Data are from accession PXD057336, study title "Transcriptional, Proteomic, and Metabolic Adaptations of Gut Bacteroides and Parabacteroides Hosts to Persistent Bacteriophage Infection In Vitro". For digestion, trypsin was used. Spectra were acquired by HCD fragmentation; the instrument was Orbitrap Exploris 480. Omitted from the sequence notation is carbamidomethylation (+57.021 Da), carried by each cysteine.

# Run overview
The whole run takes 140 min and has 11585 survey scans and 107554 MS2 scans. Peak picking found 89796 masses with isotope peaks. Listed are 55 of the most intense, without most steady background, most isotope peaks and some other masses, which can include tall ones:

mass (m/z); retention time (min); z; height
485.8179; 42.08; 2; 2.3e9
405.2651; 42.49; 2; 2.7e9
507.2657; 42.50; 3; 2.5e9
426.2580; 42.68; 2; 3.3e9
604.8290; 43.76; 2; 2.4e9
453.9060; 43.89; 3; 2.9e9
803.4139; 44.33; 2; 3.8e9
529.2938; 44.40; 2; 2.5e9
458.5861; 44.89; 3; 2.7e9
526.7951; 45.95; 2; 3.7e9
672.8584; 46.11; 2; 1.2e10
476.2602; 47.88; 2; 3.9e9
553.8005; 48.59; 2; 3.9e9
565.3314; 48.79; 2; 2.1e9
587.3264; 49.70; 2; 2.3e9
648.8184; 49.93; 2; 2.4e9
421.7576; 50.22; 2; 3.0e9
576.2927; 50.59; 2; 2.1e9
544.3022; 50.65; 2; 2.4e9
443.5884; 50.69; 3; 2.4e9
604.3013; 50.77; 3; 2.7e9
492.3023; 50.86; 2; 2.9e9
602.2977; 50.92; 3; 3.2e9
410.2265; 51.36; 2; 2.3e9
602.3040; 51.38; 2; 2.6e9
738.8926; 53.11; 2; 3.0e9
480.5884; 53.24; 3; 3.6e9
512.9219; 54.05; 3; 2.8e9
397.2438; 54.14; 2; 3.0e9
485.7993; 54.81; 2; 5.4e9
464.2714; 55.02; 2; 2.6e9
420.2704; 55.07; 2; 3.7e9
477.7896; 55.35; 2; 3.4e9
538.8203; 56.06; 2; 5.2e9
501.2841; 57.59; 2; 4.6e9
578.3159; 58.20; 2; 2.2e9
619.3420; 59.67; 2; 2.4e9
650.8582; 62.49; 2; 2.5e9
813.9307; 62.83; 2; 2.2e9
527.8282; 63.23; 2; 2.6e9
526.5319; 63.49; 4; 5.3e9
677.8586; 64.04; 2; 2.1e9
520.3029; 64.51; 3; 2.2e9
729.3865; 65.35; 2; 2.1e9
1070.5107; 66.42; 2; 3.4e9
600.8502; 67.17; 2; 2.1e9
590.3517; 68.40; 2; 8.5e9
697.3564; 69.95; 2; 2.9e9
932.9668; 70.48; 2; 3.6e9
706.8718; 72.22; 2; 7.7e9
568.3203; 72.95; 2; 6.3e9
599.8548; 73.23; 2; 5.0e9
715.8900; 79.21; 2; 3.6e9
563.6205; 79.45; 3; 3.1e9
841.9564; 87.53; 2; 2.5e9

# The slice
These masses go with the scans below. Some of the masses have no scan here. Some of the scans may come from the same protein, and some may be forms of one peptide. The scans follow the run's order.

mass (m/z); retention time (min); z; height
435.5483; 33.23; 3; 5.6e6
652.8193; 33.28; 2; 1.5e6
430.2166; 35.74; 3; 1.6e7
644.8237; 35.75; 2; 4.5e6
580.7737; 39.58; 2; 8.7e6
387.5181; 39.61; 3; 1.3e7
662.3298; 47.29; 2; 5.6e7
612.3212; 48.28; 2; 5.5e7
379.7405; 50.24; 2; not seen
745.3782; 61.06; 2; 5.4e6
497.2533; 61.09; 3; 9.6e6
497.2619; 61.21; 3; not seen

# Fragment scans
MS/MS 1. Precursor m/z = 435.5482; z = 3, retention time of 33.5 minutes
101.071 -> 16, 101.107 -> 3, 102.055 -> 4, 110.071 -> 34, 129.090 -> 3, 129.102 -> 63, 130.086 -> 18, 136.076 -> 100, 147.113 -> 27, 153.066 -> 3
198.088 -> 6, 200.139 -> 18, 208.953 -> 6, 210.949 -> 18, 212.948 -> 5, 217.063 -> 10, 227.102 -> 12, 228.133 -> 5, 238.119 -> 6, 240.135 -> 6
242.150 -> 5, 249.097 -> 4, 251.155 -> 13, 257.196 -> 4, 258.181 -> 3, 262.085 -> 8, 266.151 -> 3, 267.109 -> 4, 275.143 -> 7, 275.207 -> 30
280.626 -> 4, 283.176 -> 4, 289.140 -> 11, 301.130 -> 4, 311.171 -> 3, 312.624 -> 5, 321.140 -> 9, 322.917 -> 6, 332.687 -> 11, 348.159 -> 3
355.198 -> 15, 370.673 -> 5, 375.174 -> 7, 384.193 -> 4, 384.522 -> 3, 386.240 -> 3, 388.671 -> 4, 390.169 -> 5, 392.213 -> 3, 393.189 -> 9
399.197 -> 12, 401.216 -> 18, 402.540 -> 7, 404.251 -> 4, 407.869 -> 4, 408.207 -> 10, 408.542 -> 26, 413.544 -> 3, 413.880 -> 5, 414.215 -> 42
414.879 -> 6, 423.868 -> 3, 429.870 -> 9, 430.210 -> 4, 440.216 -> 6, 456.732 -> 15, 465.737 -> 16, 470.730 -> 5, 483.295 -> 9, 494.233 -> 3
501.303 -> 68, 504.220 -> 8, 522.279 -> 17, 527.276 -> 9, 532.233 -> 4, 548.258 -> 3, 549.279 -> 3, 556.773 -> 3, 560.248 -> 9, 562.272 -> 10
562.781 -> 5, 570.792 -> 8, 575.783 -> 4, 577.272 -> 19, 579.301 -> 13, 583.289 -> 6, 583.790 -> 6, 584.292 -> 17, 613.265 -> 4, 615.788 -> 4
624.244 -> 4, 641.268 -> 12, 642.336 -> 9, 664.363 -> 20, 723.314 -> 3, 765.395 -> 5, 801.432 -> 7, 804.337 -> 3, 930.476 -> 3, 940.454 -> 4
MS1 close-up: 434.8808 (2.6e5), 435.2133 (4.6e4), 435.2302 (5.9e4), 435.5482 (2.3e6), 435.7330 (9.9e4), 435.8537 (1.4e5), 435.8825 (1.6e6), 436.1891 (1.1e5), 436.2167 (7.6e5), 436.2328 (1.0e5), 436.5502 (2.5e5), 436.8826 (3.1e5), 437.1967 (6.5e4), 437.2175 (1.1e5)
Best match: M(ox)NIEHYPEKK
ID confidence: very high
Ions assigned: immonium K at 101.107, immonium E at 102.055, immonium H at 110.071, y1-H2O at 129.102, y1-NH3 at 130.086, immonium Y at 136.076, y1 at 147.113, b2-CH4SO at 198.088, int(NI-CO) at 200.139, int(PE) at 227.102, int(NI) at 228.133, y4-H2O^2+ at 242.150, int(EH-H2O) at 249.097, y4^2+ at 251.155, y2-H2O at 257.196, y2-NH3 at 258.181, b2 at 262.085, int(EH) at 267.109, y2 at 275.207, int(HY) at 301.130, b3-CH4SO at 311.171, b5-NH3^2+ at 312.624, b5^2+ at 321.140, y5^2+ at 332.687, int(PEK) at 355.198, b3 at 375.174, y3-H2O at 386.240, int(YPE) at 390.169, y6-H2O^2+ at 392.213, y6^2+ at 401.216, y3 at 404.251, parent-CH4SO^3+ at 414.215, parent-NH3^3+ at 429.870, b4-CH4SO at 440.216, y7-H2O^2+ at 456.732, y7^2+ at 465.737, y4-H2O at 483.295, int(NIEH) at 494.233, y4 at 501.303, y8^2+ at 522.279, y9-NH3^2+ at 570.792, b5-CH4SO at 577.272, y9^2+ at 579.301, b5-NH3 at 624.244, b5 at 641.268, y5 at 664.363, y6 at 801.432, b6 at 804.337, y7 at 930.476

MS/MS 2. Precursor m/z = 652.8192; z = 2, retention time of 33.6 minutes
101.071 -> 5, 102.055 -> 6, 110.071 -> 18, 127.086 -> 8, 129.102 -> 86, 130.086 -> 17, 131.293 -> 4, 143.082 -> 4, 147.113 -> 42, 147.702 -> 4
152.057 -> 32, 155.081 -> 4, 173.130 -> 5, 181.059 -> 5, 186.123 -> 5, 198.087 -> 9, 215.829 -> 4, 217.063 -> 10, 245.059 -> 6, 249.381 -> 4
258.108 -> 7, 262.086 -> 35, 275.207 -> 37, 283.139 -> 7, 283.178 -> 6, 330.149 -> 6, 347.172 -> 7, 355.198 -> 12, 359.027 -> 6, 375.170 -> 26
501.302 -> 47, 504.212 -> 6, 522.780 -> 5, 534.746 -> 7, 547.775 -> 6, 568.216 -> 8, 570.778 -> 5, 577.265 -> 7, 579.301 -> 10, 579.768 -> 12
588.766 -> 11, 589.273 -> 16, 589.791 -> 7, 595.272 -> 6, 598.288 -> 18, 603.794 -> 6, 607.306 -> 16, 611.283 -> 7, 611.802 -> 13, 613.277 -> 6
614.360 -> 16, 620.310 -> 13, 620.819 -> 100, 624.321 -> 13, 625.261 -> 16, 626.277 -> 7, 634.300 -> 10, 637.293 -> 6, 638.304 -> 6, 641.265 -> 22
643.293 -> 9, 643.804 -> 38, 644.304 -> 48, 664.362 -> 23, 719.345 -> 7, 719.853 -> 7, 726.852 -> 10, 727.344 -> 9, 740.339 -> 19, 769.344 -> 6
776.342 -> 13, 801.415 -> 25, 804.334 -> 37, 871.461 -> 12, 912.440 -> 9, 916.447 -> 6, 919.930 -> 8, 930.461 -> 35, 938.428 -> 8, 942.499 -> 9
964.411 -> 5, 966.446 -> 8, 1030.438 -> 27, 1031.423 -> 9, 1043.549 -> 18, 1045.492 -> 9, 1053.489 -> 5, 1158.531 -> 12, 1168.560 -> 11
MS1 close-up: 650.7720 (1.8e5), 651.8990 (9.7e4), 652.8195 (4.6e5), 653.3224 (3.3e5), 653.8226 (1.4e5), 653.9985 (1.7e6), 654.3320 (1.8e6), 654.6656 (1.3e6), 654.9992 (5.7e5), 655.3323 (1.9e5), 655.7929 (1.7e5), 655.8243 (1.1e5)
Same neutral mass as scan 1, at another charge and at about the same time. Recurring here: scan 1's b6, y1, y2, y4, y5, y6, y7 and y9^2+.
Best match: M(ox)NIEHYPEKK
ID confidence: very high
Ions assigned: immonium E at 102.055, immonium H at 110.071, y1-H2O at 129.102, y1-NH3 at 130.086, y1 at 147.113, b2-CH4SO at 198.087, b2-NH3 at 245.059, b2 at 262.086, y2 at 275.207, a3 at 347.172, int(PEK) at 355.198, b3 at 375.170, y4 at 501.302, b4 at 504.212, y9-NH3^2+ at 570.778, y9^2+ at 579.301, b9^2+ at 579.768, a5 at 613.277, parent-CH4SO^2+ at 620.819, b5 at 641.265, parent-H2O^2+ at 643.804, parent-NH3^2+ at 644.304, y5 at 664.362, b6-CH4SO at 740.339, a6 at 776.342, y6 at 801.415, b6 at 804.334, y7 at 930.461, b8 at 1030.438, y8 at 1043.549, b9 at 1158.531

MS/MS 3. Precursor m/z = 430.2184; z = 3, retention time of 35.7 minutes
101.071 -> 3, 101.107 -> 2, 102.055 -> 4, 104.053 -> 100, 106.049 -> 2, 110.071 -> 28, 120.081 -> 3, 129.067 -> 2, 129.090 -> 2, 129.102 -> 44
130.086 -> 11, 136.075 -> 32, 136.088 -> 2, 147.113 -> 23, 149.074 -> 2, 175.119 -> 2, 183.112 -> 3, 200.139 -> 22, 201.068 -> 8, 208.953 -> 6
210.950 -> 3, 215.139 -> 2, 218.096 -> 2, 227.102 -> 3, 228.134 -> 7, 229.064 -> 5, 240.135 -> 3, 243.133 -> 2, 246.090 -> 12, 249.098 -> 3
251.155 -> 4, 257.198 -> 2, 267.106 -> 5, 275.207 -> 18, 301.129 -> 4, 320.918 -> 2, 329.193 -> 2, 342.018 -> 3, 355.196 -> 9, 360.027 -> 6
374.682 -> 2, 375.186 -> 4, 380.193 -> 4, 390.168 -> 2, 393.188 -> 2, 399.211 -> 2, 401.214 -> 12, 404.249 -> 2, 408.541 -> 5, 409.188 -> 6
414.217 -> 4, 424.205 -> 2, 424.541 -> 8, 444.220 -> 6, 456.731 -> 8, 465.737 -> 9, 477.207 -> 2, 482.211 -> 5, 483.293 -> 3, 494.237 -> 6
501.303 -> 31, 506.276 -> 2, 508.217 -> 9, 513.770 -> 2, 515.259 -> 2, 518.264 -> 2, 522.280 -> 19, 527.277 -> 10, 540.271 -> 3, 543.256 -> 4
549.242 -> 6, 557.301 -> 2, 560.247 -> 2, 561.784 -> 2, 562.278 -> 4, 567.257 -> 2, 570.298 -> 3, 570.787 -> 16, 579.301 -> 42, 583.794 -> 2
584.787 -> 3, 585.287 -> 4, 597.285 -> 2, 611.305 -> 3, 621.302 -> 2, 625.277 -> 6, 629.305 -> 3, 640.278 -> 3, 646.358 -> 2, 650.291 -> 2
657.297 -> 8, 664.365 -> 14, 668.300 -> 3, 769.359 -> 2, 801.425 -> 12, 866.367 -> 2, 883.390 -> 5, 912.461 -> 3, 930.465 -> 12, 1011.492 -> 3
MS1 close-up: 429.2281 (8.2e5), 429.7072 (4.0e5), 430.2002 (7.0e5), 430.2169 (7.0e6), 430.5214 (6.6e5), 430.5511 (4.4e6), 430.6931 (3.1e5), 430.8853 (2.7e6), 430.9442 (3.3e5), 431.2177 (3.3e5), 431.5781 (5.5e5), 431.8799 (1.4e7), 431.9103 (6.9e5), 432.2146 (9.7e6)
Compared with scan 1, this peptide measures about 15.99 Da lighter. The peaks in common include scan 1's y4^2+, y5, y6, y6^2+, y7, y7^2+, y8^2+ and y9^2+. Shifted by that mass: scan 1's b2 to 246.090, b5 to 625.277.
Best match: MNIEHYPEKK
ID confidence: very high
Ions assigned: immonium K at 101.107, immonium E at 102.055, immonium M at 104.053, immonium H at 110.071, y1-H2O at 129.102, y1-NH3 at 130.086, immonium Y at 136.075, y1 at 147.113, int(NI-CO) at 200.139, int(IE-CO) at 215.139, a2 at 218.096, int(PE) at 227.102, int(NI) at 228.134, b2-NH3 at 229.064, int(IE) at 243.133, b2 at 246.090, int(EH-H2O) at 249.098, y4^2+ at 251.155, y2-H2O at 257.198, int(EH) at 267.106, y2 at 275.207, int(HY) at 301.129, int(PEK) at 355.196, int(IEH) at 380.193, int(YPE) at 390.168, y6^2+ at 401.214, y3 at 404.249, parent-NH3^3+ at 424.541, y7-H2O^2+ at 456.731, y7^2+ at 465.737, y4-H2O at 483.293, int(NIEH) at 494.237, y4 at 501.303, y8-NH3^2+ at 513.770, int(YPEK) at 518.264, y8^2+ at 522.280, int(IEHY) at 543.256, y9-H2O^2+ at 570.298, y9-NH3^2+ at 570.787, y9^2+ at 579.301, b5 at 625.277, y5-H2O at 646.358, y5 at 664.365, y6 at 801.425, y7-H2O at 912.461, y7 at 930.465
Apparently also in the isolation window: AGHTEATIDM(ox)AR/3 at m/z 430.20, with b2 at 129.067, y1 at 175.119, y3 at 393.188, y4 at 508.217, y5 at 621.302, b7 at 668.300

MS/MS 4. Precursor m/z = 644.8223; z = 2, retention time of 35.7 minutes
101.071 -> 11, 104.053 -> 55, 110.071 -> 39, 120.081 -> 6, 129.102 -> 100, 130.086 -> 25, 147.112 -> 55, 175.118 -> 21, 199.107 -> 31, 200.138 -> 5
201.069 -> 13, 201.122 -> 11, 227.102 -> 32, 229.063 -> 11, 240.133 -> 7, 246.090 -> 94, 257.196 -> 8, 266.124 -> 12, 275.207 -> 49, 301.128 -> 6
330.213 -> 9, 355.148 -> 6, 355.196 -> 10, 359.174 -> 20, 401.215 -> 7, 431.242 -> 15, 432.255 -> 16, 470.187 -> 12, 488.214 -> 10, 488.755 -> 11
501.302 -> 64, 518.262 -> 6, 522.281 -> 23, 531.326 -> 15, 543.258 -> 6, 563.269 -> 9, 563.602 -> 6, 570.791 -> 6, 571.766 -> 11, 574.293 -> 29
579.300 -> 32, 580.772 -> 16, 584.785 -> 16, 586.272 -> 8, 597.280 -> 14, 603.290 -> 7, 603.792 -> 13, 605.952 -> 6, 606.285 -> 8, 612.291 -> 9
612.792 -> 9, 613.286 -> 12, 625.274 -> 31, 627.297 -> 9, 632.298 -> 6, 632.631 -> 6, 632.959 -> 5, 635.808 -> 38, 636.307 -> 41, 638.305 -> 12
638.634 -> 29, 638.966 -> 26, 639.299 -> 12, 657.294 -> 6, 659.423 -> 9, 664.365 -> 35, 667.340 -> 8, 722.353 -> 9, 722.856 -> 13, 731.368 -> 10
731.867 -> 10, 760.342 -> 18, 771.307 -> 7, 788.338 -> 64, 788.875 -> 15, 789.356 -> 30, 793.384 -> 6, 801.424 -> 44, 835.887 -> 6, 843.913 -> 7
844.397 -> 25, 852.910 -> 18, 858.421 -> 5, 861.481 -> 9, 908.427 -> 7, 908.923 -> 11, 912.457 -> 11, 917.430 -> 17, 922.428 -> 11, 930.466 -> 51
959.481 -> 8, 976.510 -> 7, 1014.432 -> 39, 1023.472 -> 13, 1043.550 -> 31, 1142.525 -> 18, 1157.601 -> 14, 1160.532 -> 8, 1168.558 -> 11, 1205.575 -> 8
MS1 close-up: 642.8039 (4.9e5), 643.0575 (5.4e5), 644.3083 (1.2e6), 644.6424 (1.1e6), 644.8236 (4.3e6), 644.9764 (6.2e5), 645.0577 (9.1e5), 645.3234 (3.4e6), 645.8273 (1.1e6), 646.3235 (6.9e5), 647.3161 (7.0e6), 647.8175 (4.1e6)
The same neutral mass as scan 3, at another charge and at about the same time. The peaks in common include scan 3's y2, y4, y5, y6, y6^2+, y7, y8^2+ and y9^2+.
Best match: MNIEHYPEKK
ID confidence: very high
Ions assigned: immonium M at 104.053, immonium H at 110.071, y1-H2O at 129.102, y1-NH3 at 130.086, y1 at 147.112, int(PE-CO) at 199.107, int(PE) at 227.102, b2-NH3 at 229.063, b2 at 246.090, y2-H2O at 257.196, y2 at 275.207, int(HY) at 301.128, int(PEK) at 355.196, b3 at 359.174, y6^2+ at 401.215, b4 at 488.214, y4 at 501.302, int(YPEK) at 518.262, y8^2+ at 522.281, int(IEHY) at 543.258, y9-NH3^2+ at 570.791, b9^2+ at 571.766, y9^2+ at 579.300, a5 at 597.280, b5 at 625.274, parent-NH3^2+ at 636.307, y5 at 664.365, a6 at 760.342, b6-NH3 at 771.307, b6 at 788.338, y6 at 801.424, y7-H2O at 912.457, y7 at 930.466, b8 at 1014.432, y8 at 1043.550, b9 at 1142.525, y9 at 1157.601
Apparently also in the isolation window: AGHTEATIDM(ox)AR/2 at m/z 644.80, with y1 at 175.118, b3 at 266.124, y6 at 722.353, y7 at 793.384, y8 at 922.428, y9 at 1023.472, y10 at 1160.532

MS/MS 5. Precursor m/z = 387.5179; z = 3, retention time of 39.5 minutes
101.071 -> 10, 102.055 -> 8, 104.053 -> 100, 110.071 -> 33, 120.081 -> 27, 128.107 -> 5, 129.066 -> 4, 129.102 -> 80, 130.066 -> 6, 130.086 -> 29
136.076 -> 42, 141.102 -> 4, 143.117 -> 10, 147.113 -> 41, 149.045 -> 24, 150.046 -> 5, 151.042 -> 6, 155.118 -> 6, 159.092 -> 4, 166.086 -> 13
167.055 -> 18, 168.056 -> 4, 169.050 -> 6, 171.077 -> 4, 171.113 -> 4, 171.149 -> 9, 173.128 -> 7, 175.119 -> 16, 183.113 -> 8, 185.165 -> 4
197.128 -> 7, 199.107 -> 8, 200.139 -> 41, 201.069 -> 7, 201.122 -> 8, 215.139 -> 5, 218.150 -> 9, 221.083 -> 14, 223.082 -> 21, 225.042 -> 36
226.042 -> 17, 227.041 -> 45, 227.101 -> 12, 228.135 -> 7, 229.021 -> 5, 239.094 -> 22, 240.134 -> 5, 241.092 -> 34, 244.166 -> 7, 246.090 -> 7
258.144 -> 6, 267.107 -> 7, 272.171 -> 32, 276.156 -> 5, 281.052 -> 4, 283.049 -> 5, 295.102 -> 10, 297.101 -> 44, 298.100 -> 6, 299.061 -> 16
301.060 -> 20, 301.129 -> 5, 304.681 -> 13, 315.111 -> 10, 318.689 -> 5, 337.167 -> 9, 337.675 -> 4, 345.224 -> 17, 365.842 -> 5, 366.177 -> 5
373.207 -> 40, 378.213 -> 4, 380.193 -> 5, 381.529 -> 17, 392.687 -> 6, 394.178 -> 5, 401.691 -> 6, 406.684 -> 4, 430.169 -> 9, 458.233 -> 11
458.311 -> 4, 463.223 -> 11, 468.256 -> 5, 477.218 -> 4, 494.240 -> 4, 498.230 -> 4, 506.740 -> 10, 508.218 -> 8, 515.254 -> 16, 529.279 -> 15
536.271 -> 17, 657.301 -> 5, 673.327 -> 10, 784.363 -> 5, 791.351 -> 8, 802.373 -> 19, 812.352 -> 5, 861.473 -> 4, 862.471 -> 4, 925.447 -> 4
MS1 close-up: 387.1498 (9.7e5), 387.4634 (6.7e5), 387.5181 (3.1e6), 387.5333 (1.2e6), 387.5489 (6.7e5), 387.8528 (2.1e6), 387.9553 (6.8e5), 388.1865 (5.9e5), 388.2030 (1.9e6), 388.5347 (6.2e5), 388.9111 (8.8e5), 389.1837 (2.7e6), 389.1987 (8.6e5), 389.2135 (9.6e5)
Compared with scan 4, the neutral mass is about 128.10 Da lighter. Shared peaks include that scan's b2 and y1. Moved by the same mass, divided by the ion's charge: that scan's y4 to 373.207 (y3 here), y5 to 536.271 (y4 here), y6 to 673.327 (y5 here), y6^2+ to 337.167 (y5^2+ here), y7 to 802.373 (y6 here).
Best match: MNIEHYPEK
ID confidence: very high
Ions assigned: immonium E at 102.055, immonium M at 104.053, immonium H at 110.071, y1-H2O at 129.102, y2-NH3^2+ at 130.066, y1-NH3 at 130.086, immonium Y at 136.076, y1 at 147.113, b2 at 246.090, y2-H2O at 258.144, y2 at 276.156, y5^2+ at 337.167, y3 at 373.207, int(IEH) at 380.193, y6-H2O^2+ at 392.687, y6^2+ at 401.691, int(EHY) at 430.169, y7^2+ at 458.233, y8-NH3^2+ at 506.740, y8^2+ at 515.254, y4 at 536.271, y5 at 673.327, y6-H2O at 784.363, y6 at 802.373

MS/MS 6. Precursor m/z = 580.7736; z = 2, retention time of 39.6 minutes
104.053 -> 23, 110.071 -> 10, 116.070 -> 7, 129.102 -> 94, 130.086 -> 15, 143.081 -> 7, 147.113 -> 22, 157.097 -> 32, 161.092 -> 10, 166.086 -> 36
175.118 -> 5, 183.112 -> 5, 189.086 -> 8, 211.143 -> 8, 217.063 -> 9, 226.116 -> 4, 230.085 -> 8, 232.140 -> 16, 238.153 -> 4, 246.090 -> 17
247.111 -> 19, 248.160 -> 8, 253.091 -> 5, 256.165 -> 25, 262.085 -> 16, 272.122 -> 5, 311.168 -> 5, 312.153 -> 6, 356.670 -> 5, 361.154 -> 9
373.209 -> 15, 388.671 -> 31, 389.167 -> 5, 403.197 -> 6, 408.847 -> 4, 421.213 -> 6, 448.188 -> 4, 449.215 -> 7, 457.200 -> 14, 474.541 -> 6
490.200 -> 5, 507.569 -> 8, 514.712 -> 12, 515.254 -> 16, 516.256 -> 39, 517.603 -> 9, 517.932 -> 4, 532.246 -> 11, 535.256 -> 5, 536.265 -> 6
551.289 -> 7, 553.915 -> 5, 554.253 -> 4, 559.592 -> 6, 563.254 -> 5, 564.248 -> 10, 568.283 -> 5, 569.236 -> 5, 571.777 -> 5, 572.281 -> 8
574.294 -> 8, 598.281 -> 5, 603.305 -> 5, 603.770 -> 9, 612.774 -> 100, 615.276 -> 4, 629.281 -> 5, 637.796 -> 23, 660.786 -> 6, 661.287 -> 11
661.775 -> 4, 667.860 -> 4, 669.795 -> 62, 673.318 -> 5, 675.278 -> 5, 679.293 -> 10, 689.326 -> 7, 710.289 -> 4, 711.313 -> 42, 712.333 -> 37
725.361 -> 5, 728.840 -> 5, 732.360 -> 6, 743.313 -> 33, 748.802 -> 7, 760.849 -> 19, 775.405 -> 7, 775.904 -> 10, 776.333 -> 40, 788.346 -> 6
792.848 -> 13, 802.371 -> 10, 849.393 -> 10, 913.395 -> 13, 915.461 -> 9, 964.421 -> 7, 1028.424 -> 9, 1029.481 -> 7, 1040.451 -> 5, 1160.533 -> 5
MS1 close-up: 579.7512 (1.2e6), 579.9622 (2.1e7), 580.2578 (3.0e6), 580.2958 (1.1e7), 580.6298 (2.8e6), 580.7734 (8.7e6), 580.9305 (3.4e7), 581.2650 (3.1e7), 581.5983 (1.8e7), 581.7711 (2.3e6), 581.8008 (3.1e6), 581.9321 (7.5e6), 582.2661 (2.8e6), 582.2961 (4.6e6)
Same neutral mass as scan 5, in a different charge state and at about the same time. The peaks in common include scan 5's b2, y1, y3, y4, y5, y6 and y8^2+.
Best match: MNIEHYPEK
ID confidence: high
Ions assigned: immonium M at 104.053, immonium H at 110.071, y1-H2O at 129.102, y1-NH3 at 130.086, y1 at 147.113, b2 at 246.090, y3 at 373.209, y8^2+ at 515.254, y4 at 536.265, parent-H2O^2+ at 571.777, y5 at 673.318, b6 at 788.346, y6 at 802.371, y7 at 915.461, y8 at 1029.481, parent at 1160.533
Apparently also in the isolation window: GVVM(ox)NPVDHPM(ox)GGGEGR/3 at m/z 580.93, with b2 at 157.097, y1 at 175.118, y2 at 232.140, b3 at 256.165, b4 at 403.197, y6 at 532.246, y8 at 776.333, y9 at 913.395, y10 at 1028.424

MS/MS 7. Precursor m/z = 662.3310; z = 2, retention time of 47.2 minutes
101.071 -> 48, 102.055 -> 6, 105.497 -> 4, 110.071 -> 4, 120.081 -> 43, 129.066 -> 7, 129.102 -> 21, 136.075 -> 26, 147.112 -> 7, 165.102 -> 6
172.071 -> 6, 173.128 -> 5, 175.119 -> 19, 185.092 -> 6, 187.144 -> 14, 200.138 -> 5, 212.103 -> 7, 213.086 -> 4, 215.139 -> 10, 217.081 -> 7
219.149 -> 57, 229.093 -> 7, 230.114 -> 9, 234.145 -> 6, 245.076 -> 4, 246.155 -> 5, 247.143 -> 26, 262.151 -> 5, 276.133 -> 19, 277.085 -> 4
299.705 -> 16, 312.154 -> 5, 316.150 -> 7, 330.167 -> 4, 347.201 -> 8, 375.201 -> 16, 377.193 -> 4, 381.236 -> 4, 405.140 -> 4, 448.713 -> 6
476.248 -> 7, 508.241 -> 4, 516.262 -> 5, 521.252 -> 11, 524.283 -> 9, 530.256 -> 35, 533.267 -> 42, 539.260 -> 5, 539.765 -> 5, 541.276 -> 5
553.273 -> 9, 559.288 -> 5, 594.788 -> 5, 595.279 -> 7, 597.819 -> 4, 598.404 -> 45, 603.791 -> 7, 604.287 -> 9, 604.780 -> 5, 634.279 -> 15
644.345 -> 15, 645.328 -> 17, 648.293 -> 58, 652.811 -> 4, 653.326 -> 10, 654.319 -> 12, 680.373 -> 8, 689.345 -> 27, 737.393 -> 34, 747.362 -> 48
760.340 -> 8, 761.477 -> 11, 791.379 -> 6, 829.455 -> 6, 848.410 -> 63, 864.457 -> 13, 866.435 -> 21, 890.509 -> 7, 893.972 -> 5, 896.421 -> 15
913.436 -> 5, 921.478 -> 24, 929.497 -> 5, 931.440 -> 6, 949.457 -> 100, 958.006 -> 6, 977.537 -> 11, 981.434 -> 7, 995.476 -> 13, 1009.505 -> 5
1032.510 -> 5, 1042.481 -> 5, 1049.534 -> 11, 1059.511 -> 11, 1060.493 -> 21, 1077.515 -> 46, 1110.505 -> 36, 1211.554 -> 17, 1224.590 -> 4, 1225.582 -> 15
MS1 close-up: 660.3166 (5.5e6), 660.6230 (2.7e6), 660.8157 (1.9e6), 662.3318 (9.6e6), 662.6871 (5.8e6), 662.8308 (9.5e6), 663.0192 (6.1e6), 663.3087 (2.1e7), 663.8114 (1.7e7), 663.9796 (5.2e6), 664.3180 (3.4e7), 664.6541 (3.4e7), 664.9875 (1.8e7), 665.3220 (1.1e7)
Best match: VFQTTVDGETAR
ID confidence: very high
Ions assigned: immonium Q at 101.071, immonium E at 102.055, immonium F at 120.081, y1 at 175.119, int(QT-H2O) at 212.103, a2 at 219.149, int(QT) at 230.114, y2 at 246.155, b2 at 247.143, int(FQ) at 276.133, int(TVD) at 316.150, y3 at 347.201, b3 at 375.201, b4 at 476.248, y10-H2O^2+ at 530.256, y5 at 533.267, y10^2+ at 539.260, y10^2+ iso1 at 539.765, b5-H2O at 559.288, y11-H2O^2+ at 603.791, y11-NH3^2+ at 604.287, y6 at 648.293, parent-H2O^2+ at 653.326, y7 at 747.362, b8 at 848.410, y9-H2O at 931.440, y9 at 949.457, y10-H2O at 1059.511, b10-H2O at 1060.493, y10 at 1077.515, y11 at 1224.590
Apparently also in the isolation window: ITDEEGGVYVSR/2 at m/z 662.82, with b2 at 215.139, y2 at 262.151, b3 at 330.167, y4 at 524.283, y6 at 680.373, y7 at 737.393, y8 at 866.435, y9 at 995.476, y10 at 1110.505, y11 at 1211.554

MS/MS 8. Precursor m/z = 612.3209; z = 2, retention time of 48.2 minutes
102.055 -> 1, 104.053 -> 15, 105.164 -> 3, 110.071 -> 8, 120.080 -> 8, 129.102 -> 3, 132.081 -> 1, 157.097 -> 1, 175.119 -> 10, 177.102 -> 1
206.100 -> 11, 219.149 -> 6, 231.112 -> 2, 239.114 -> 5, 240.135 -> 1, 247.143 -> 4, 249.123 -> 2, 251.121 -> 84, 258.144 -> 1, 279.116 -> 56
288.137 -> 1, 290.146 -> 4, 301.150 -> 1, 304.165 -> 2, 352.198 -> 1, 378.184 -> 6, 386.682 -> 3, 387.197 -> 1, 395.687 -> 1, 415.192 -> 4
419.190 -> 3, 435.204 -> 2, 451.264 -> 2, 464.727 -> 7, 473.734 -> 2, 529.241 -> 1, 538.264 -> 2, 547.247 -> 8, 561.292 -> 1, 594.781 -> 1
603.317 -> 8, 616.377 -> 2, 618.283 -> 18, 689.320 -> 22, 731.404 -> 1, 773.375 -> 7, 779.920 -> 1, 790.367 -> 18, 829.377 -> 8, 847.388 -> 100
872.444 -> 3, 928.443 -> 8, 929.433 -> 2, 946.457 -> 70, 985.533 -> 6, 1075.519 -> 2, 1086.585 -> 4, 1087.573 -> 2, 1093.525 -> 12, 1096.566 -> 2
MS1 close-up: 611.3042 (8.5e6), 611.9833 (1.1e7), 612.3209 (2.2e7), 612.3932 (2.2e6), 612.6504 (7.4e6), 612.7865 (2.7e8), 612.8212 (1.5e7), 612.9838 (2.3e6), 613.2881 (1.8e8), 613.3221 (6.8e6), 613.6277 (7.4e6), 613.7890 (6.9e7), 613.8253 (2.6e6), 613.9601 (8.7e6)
Best match: HTIVPDEISGR
ID confidence: high
Ions assigned: immonium E at 102.055, immonium H at 110.071, y1 at 175.119, b2 at 239.114, b3 at 352.198, y7-H2O^2+ at 378.184, y7^2+ at 387.197, b4 at 451.264, y5 at 561.292, parent-H2O^2+ at 603.317, y7 at 773.375, y8 at 872.444, y9 at 985.533, y10 at 1086.585
Apparently also in the isolation window: MFVGTAAQEDR/2 at m/z 612.79, with b2 at 279.116, y2 at 290.146, y3 at 419.190, b4 at 435.204, y4 at 547.247, y5 at 618.283, y6 at 689.320, y7 at 790.367, y8 at 847.388, y9 at 946.457, y10 at 1093.525

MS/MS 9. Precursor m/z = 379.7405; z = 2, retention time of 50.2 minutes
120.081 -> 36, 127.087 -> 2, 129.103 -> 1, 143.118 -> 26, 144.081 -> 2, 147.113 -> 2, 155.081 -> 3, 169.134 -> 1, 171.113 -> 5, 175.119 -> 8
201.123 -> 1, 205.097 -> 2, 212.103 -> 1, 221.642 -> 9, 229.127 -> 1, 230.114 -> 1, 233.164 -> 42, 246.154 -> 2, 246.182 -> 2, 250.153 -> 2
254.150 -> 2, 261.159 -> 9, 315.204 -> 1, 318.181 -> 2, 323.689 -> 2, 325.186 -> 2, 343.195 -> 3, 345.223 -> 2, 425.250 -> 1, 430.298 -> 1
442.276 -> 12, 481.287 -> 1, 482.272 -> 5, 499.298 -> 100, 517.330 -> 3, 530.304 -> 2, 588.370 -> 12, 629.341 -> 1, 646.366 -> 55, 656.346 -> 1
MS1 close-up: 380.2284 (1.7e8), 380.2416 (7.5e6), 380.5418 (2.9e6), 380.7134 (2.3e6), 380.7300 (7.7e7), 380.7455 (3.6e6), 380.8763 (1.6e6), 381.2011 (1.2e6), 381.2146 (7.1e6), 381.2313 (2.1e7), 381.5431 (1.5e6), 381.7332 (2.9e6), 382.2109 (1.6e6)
Best match: GIASALVK
ID confidence: high
Ions assigned: y1-H2O at 129.103, a2 at 143.118, y1 at 147.113, b2 at 171.113, y2 at 246.182, y4 at 430.298, y5 at 517.330, y6 at 588.370

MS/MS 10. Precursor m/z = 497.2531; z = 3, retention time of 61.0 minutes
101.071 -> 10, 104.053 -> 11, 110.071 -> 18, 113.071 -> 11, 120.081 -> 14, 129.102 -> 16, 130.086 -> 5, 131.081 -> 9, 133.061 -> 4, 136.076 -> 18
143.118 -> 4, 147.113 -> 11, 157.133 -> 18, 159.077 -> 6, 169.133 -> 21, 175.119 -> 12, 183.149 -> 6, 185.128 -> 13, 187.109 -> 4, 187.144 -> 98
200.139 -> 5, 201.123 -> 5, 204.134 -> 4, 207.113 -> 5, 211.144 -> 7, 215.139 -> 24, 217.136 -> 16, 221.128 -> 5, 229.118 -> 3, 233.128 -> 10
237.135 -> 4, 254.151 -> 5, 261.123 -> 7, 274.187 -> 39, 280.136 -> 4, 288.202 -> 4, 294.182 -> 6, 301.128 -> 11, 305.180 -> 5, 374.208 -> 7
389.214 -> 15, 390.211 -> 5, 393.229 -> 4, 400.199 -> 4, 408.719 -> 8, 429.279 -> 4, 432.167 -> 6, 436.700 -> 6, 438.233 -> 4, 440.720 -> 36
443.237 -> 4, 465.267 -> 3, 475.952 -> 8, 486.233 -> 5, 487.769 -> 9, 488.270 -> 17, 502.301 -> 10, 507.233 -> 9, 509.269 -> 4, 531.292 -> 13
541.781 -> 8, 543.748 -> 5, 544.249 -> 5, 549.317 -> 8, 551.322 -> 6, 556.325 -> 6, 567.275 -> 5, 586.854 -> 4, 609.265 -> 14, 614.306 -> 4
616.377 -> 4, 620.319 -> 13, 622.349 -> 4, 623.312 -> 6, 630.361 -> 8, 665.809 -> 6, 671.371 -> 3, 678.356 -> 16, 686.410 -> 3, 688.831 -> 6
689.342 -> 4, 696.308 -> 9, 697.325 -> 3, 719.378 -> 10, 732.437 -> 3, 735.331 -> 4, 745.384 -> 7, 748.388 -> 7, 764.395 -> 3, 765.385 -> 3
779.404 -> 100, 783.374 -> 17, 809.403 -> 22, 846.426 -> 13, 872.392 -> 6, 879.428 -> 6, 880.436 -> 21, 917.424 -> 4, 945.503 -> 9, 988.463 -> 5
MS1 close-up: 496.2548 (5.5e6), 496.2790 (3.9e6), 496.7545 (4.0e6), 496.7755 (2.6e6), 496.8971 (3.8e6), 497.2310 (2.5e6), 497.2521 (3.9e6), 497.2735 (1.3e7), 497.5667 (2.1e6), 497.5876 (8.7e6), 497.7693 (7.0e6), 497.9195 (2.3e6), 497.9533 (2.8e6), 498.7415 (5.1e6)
Best match: LMYHVTDGALDVR
ID confidence: very high
Ions assigned: immonium M at 104.053, immonium H at 110.071, immonium Y at 136.076, y1 at 175.119, a2 at 217.136, y2 at 274.187, y3 at 389.214, y4 at 502.301, y10^2+ at 541.781, y11-H2O^2+ at 614.306, y11^2+ at 623.312, y6 at 630.361, y12^2+ at 688.831, b6 at 745.384, y8 at 846.426, b8 at 917.424, y9 at 945.503, b9 at 988.463

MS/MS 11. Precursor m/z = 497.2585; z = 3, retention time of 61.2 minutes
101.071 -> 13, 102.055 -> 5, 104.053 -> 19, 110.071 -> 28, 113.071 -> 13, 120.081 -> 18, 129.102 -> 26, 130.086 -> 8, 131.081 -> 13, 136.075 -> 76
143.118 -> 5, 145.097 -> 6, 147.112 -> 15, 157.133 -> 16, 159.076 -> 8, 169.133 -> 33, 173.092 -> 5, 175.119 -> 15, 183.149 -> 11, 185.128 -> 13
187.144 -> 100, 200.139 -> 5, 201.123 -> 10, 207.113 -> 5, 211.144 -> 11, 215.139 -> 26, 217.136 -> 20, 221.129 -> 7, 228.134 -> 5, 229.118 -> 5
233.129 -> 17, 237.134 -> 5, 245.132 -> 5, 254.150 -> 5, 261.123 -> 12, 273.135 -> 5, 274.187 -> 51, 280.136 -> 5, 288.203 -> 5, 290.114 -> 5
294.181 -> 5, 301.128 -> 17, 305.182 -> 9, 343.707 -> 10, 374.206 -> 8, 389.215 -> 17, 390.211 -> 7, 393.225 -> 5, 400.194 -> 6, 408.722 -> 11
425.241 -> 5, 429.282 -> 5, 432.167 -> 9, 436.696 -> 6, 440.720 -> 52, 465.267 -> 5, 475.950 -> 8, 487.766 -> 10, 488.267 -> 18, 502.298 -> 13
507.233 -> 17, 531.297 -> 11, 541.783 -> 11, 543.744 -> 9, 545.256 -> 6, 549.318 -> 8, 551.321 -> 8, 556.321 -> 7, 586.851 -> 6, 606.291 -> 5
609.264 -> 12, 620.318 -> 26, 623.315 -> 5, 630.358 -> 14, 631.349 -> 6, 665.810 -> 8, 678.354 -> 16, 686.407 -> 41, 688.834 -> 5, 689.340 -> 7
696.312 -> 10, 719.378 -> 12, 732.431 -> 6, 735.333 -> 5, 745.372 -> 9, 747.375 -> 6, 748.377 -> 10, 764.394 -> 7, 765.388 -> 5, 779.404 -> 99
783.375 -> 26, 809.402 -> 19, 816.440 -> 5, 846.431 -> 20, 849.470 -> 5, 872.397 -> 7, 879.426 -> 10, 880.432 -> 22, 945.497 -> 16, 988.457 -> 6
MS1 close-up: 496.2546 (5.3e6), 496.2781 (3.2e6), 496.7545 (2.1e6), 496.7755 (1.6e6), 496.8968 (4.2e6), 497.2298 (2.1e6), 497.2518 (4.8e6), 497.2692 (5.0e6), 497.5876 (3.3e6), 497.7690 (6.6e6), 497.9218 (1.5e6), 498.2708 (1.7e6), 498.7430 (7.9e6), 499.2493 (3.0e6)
The same precursor as scan 10 and at about the same time. The peaks in common include that scan's y3, y4, y6, y8, y9, y10^2+, y11^2+ and y12^2+.
Best match: LMYHVTDGALDVR
ID confidence: high
Ions assigned: immonium M at 104.053, immonium H at 110.071, immonium Y at 136.075, y1 at 175.119, a2 at 217.136, b2 at 245.132, b4^2+ at 273.135, y2 at 274.187, y3 at 389.215, y4 at 502.298, y10^2+ at 541.783, b4 at 545.256, y11^2+ at 623.315, y6 at 630.358, y12^2+ at 688.834, y12^2+ iso1 at 689.340, b6 at 745.372, y8 at 846.431, y9 at 945.497, b9 at 988.457

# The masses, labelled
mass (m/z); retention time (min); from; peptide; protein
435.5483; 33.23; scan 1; M(ox)NIEHYPEKK; N-acetyltransferase domain-containing protein (A0A6N2XCS8)
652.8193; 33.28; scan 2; M(ox)NIEHYPEKK; N-acetyltransferase domain-containing protein (A0A6N2XCS8)
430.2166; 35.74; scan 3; MNIEHYPEKK; N-acetyltransferase domain-containing protein (A0A6N2XCS8)
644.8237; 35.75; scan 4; MNIEHYPEKK; N-acetyltransferase domain-containing protein (A0A6N2XCS8)
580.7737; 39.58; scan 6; MNIEHYPEK; N-acetyltransferase domain-containing protein (A0A6N2XCS8)
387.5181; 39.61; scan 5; MNIEHYPEK; N-acetyltransferase domain-containing protein (A0A6N2XCS8)
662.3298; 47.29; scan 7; VFQTTVDGETAR; N-acetyltransferase domain-containing protein (A0A6N2XCS8)
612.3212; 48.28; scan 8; HTIVPDEISGR; N-acetyltransferase domain-containing protein (A0A6N2XCS8)
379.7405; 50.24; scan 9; GIASALVK; N-acetyltransferase domain-containing protein (A0A6N2XCS8)
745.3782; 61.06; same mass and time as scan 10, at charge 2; LMYHVTDGALDVR; N-acetyltransferase domain-containing protein (A0A6N2XCS8)
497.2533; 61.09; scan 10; LMYHVTDGALDVR; N-acetyltransferase domain-containing protein (A0A6N2XCS8)
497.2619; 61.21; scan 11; LMYHVTDGALDVR; N-acetyltransferase domain-containing protein (A0A6N2XCS8)

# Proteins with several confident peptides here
- Scans 1, 2, 3, 4, 5, 6, 7, 8, 9, 10 and 11: 6 peptides of N-acetyltransferase domain-containing protein (BILFYP9_04579, A0A6N2XCS8, Bacteroides intestinalis). These scans cover residues 1-54 of its 100 residues.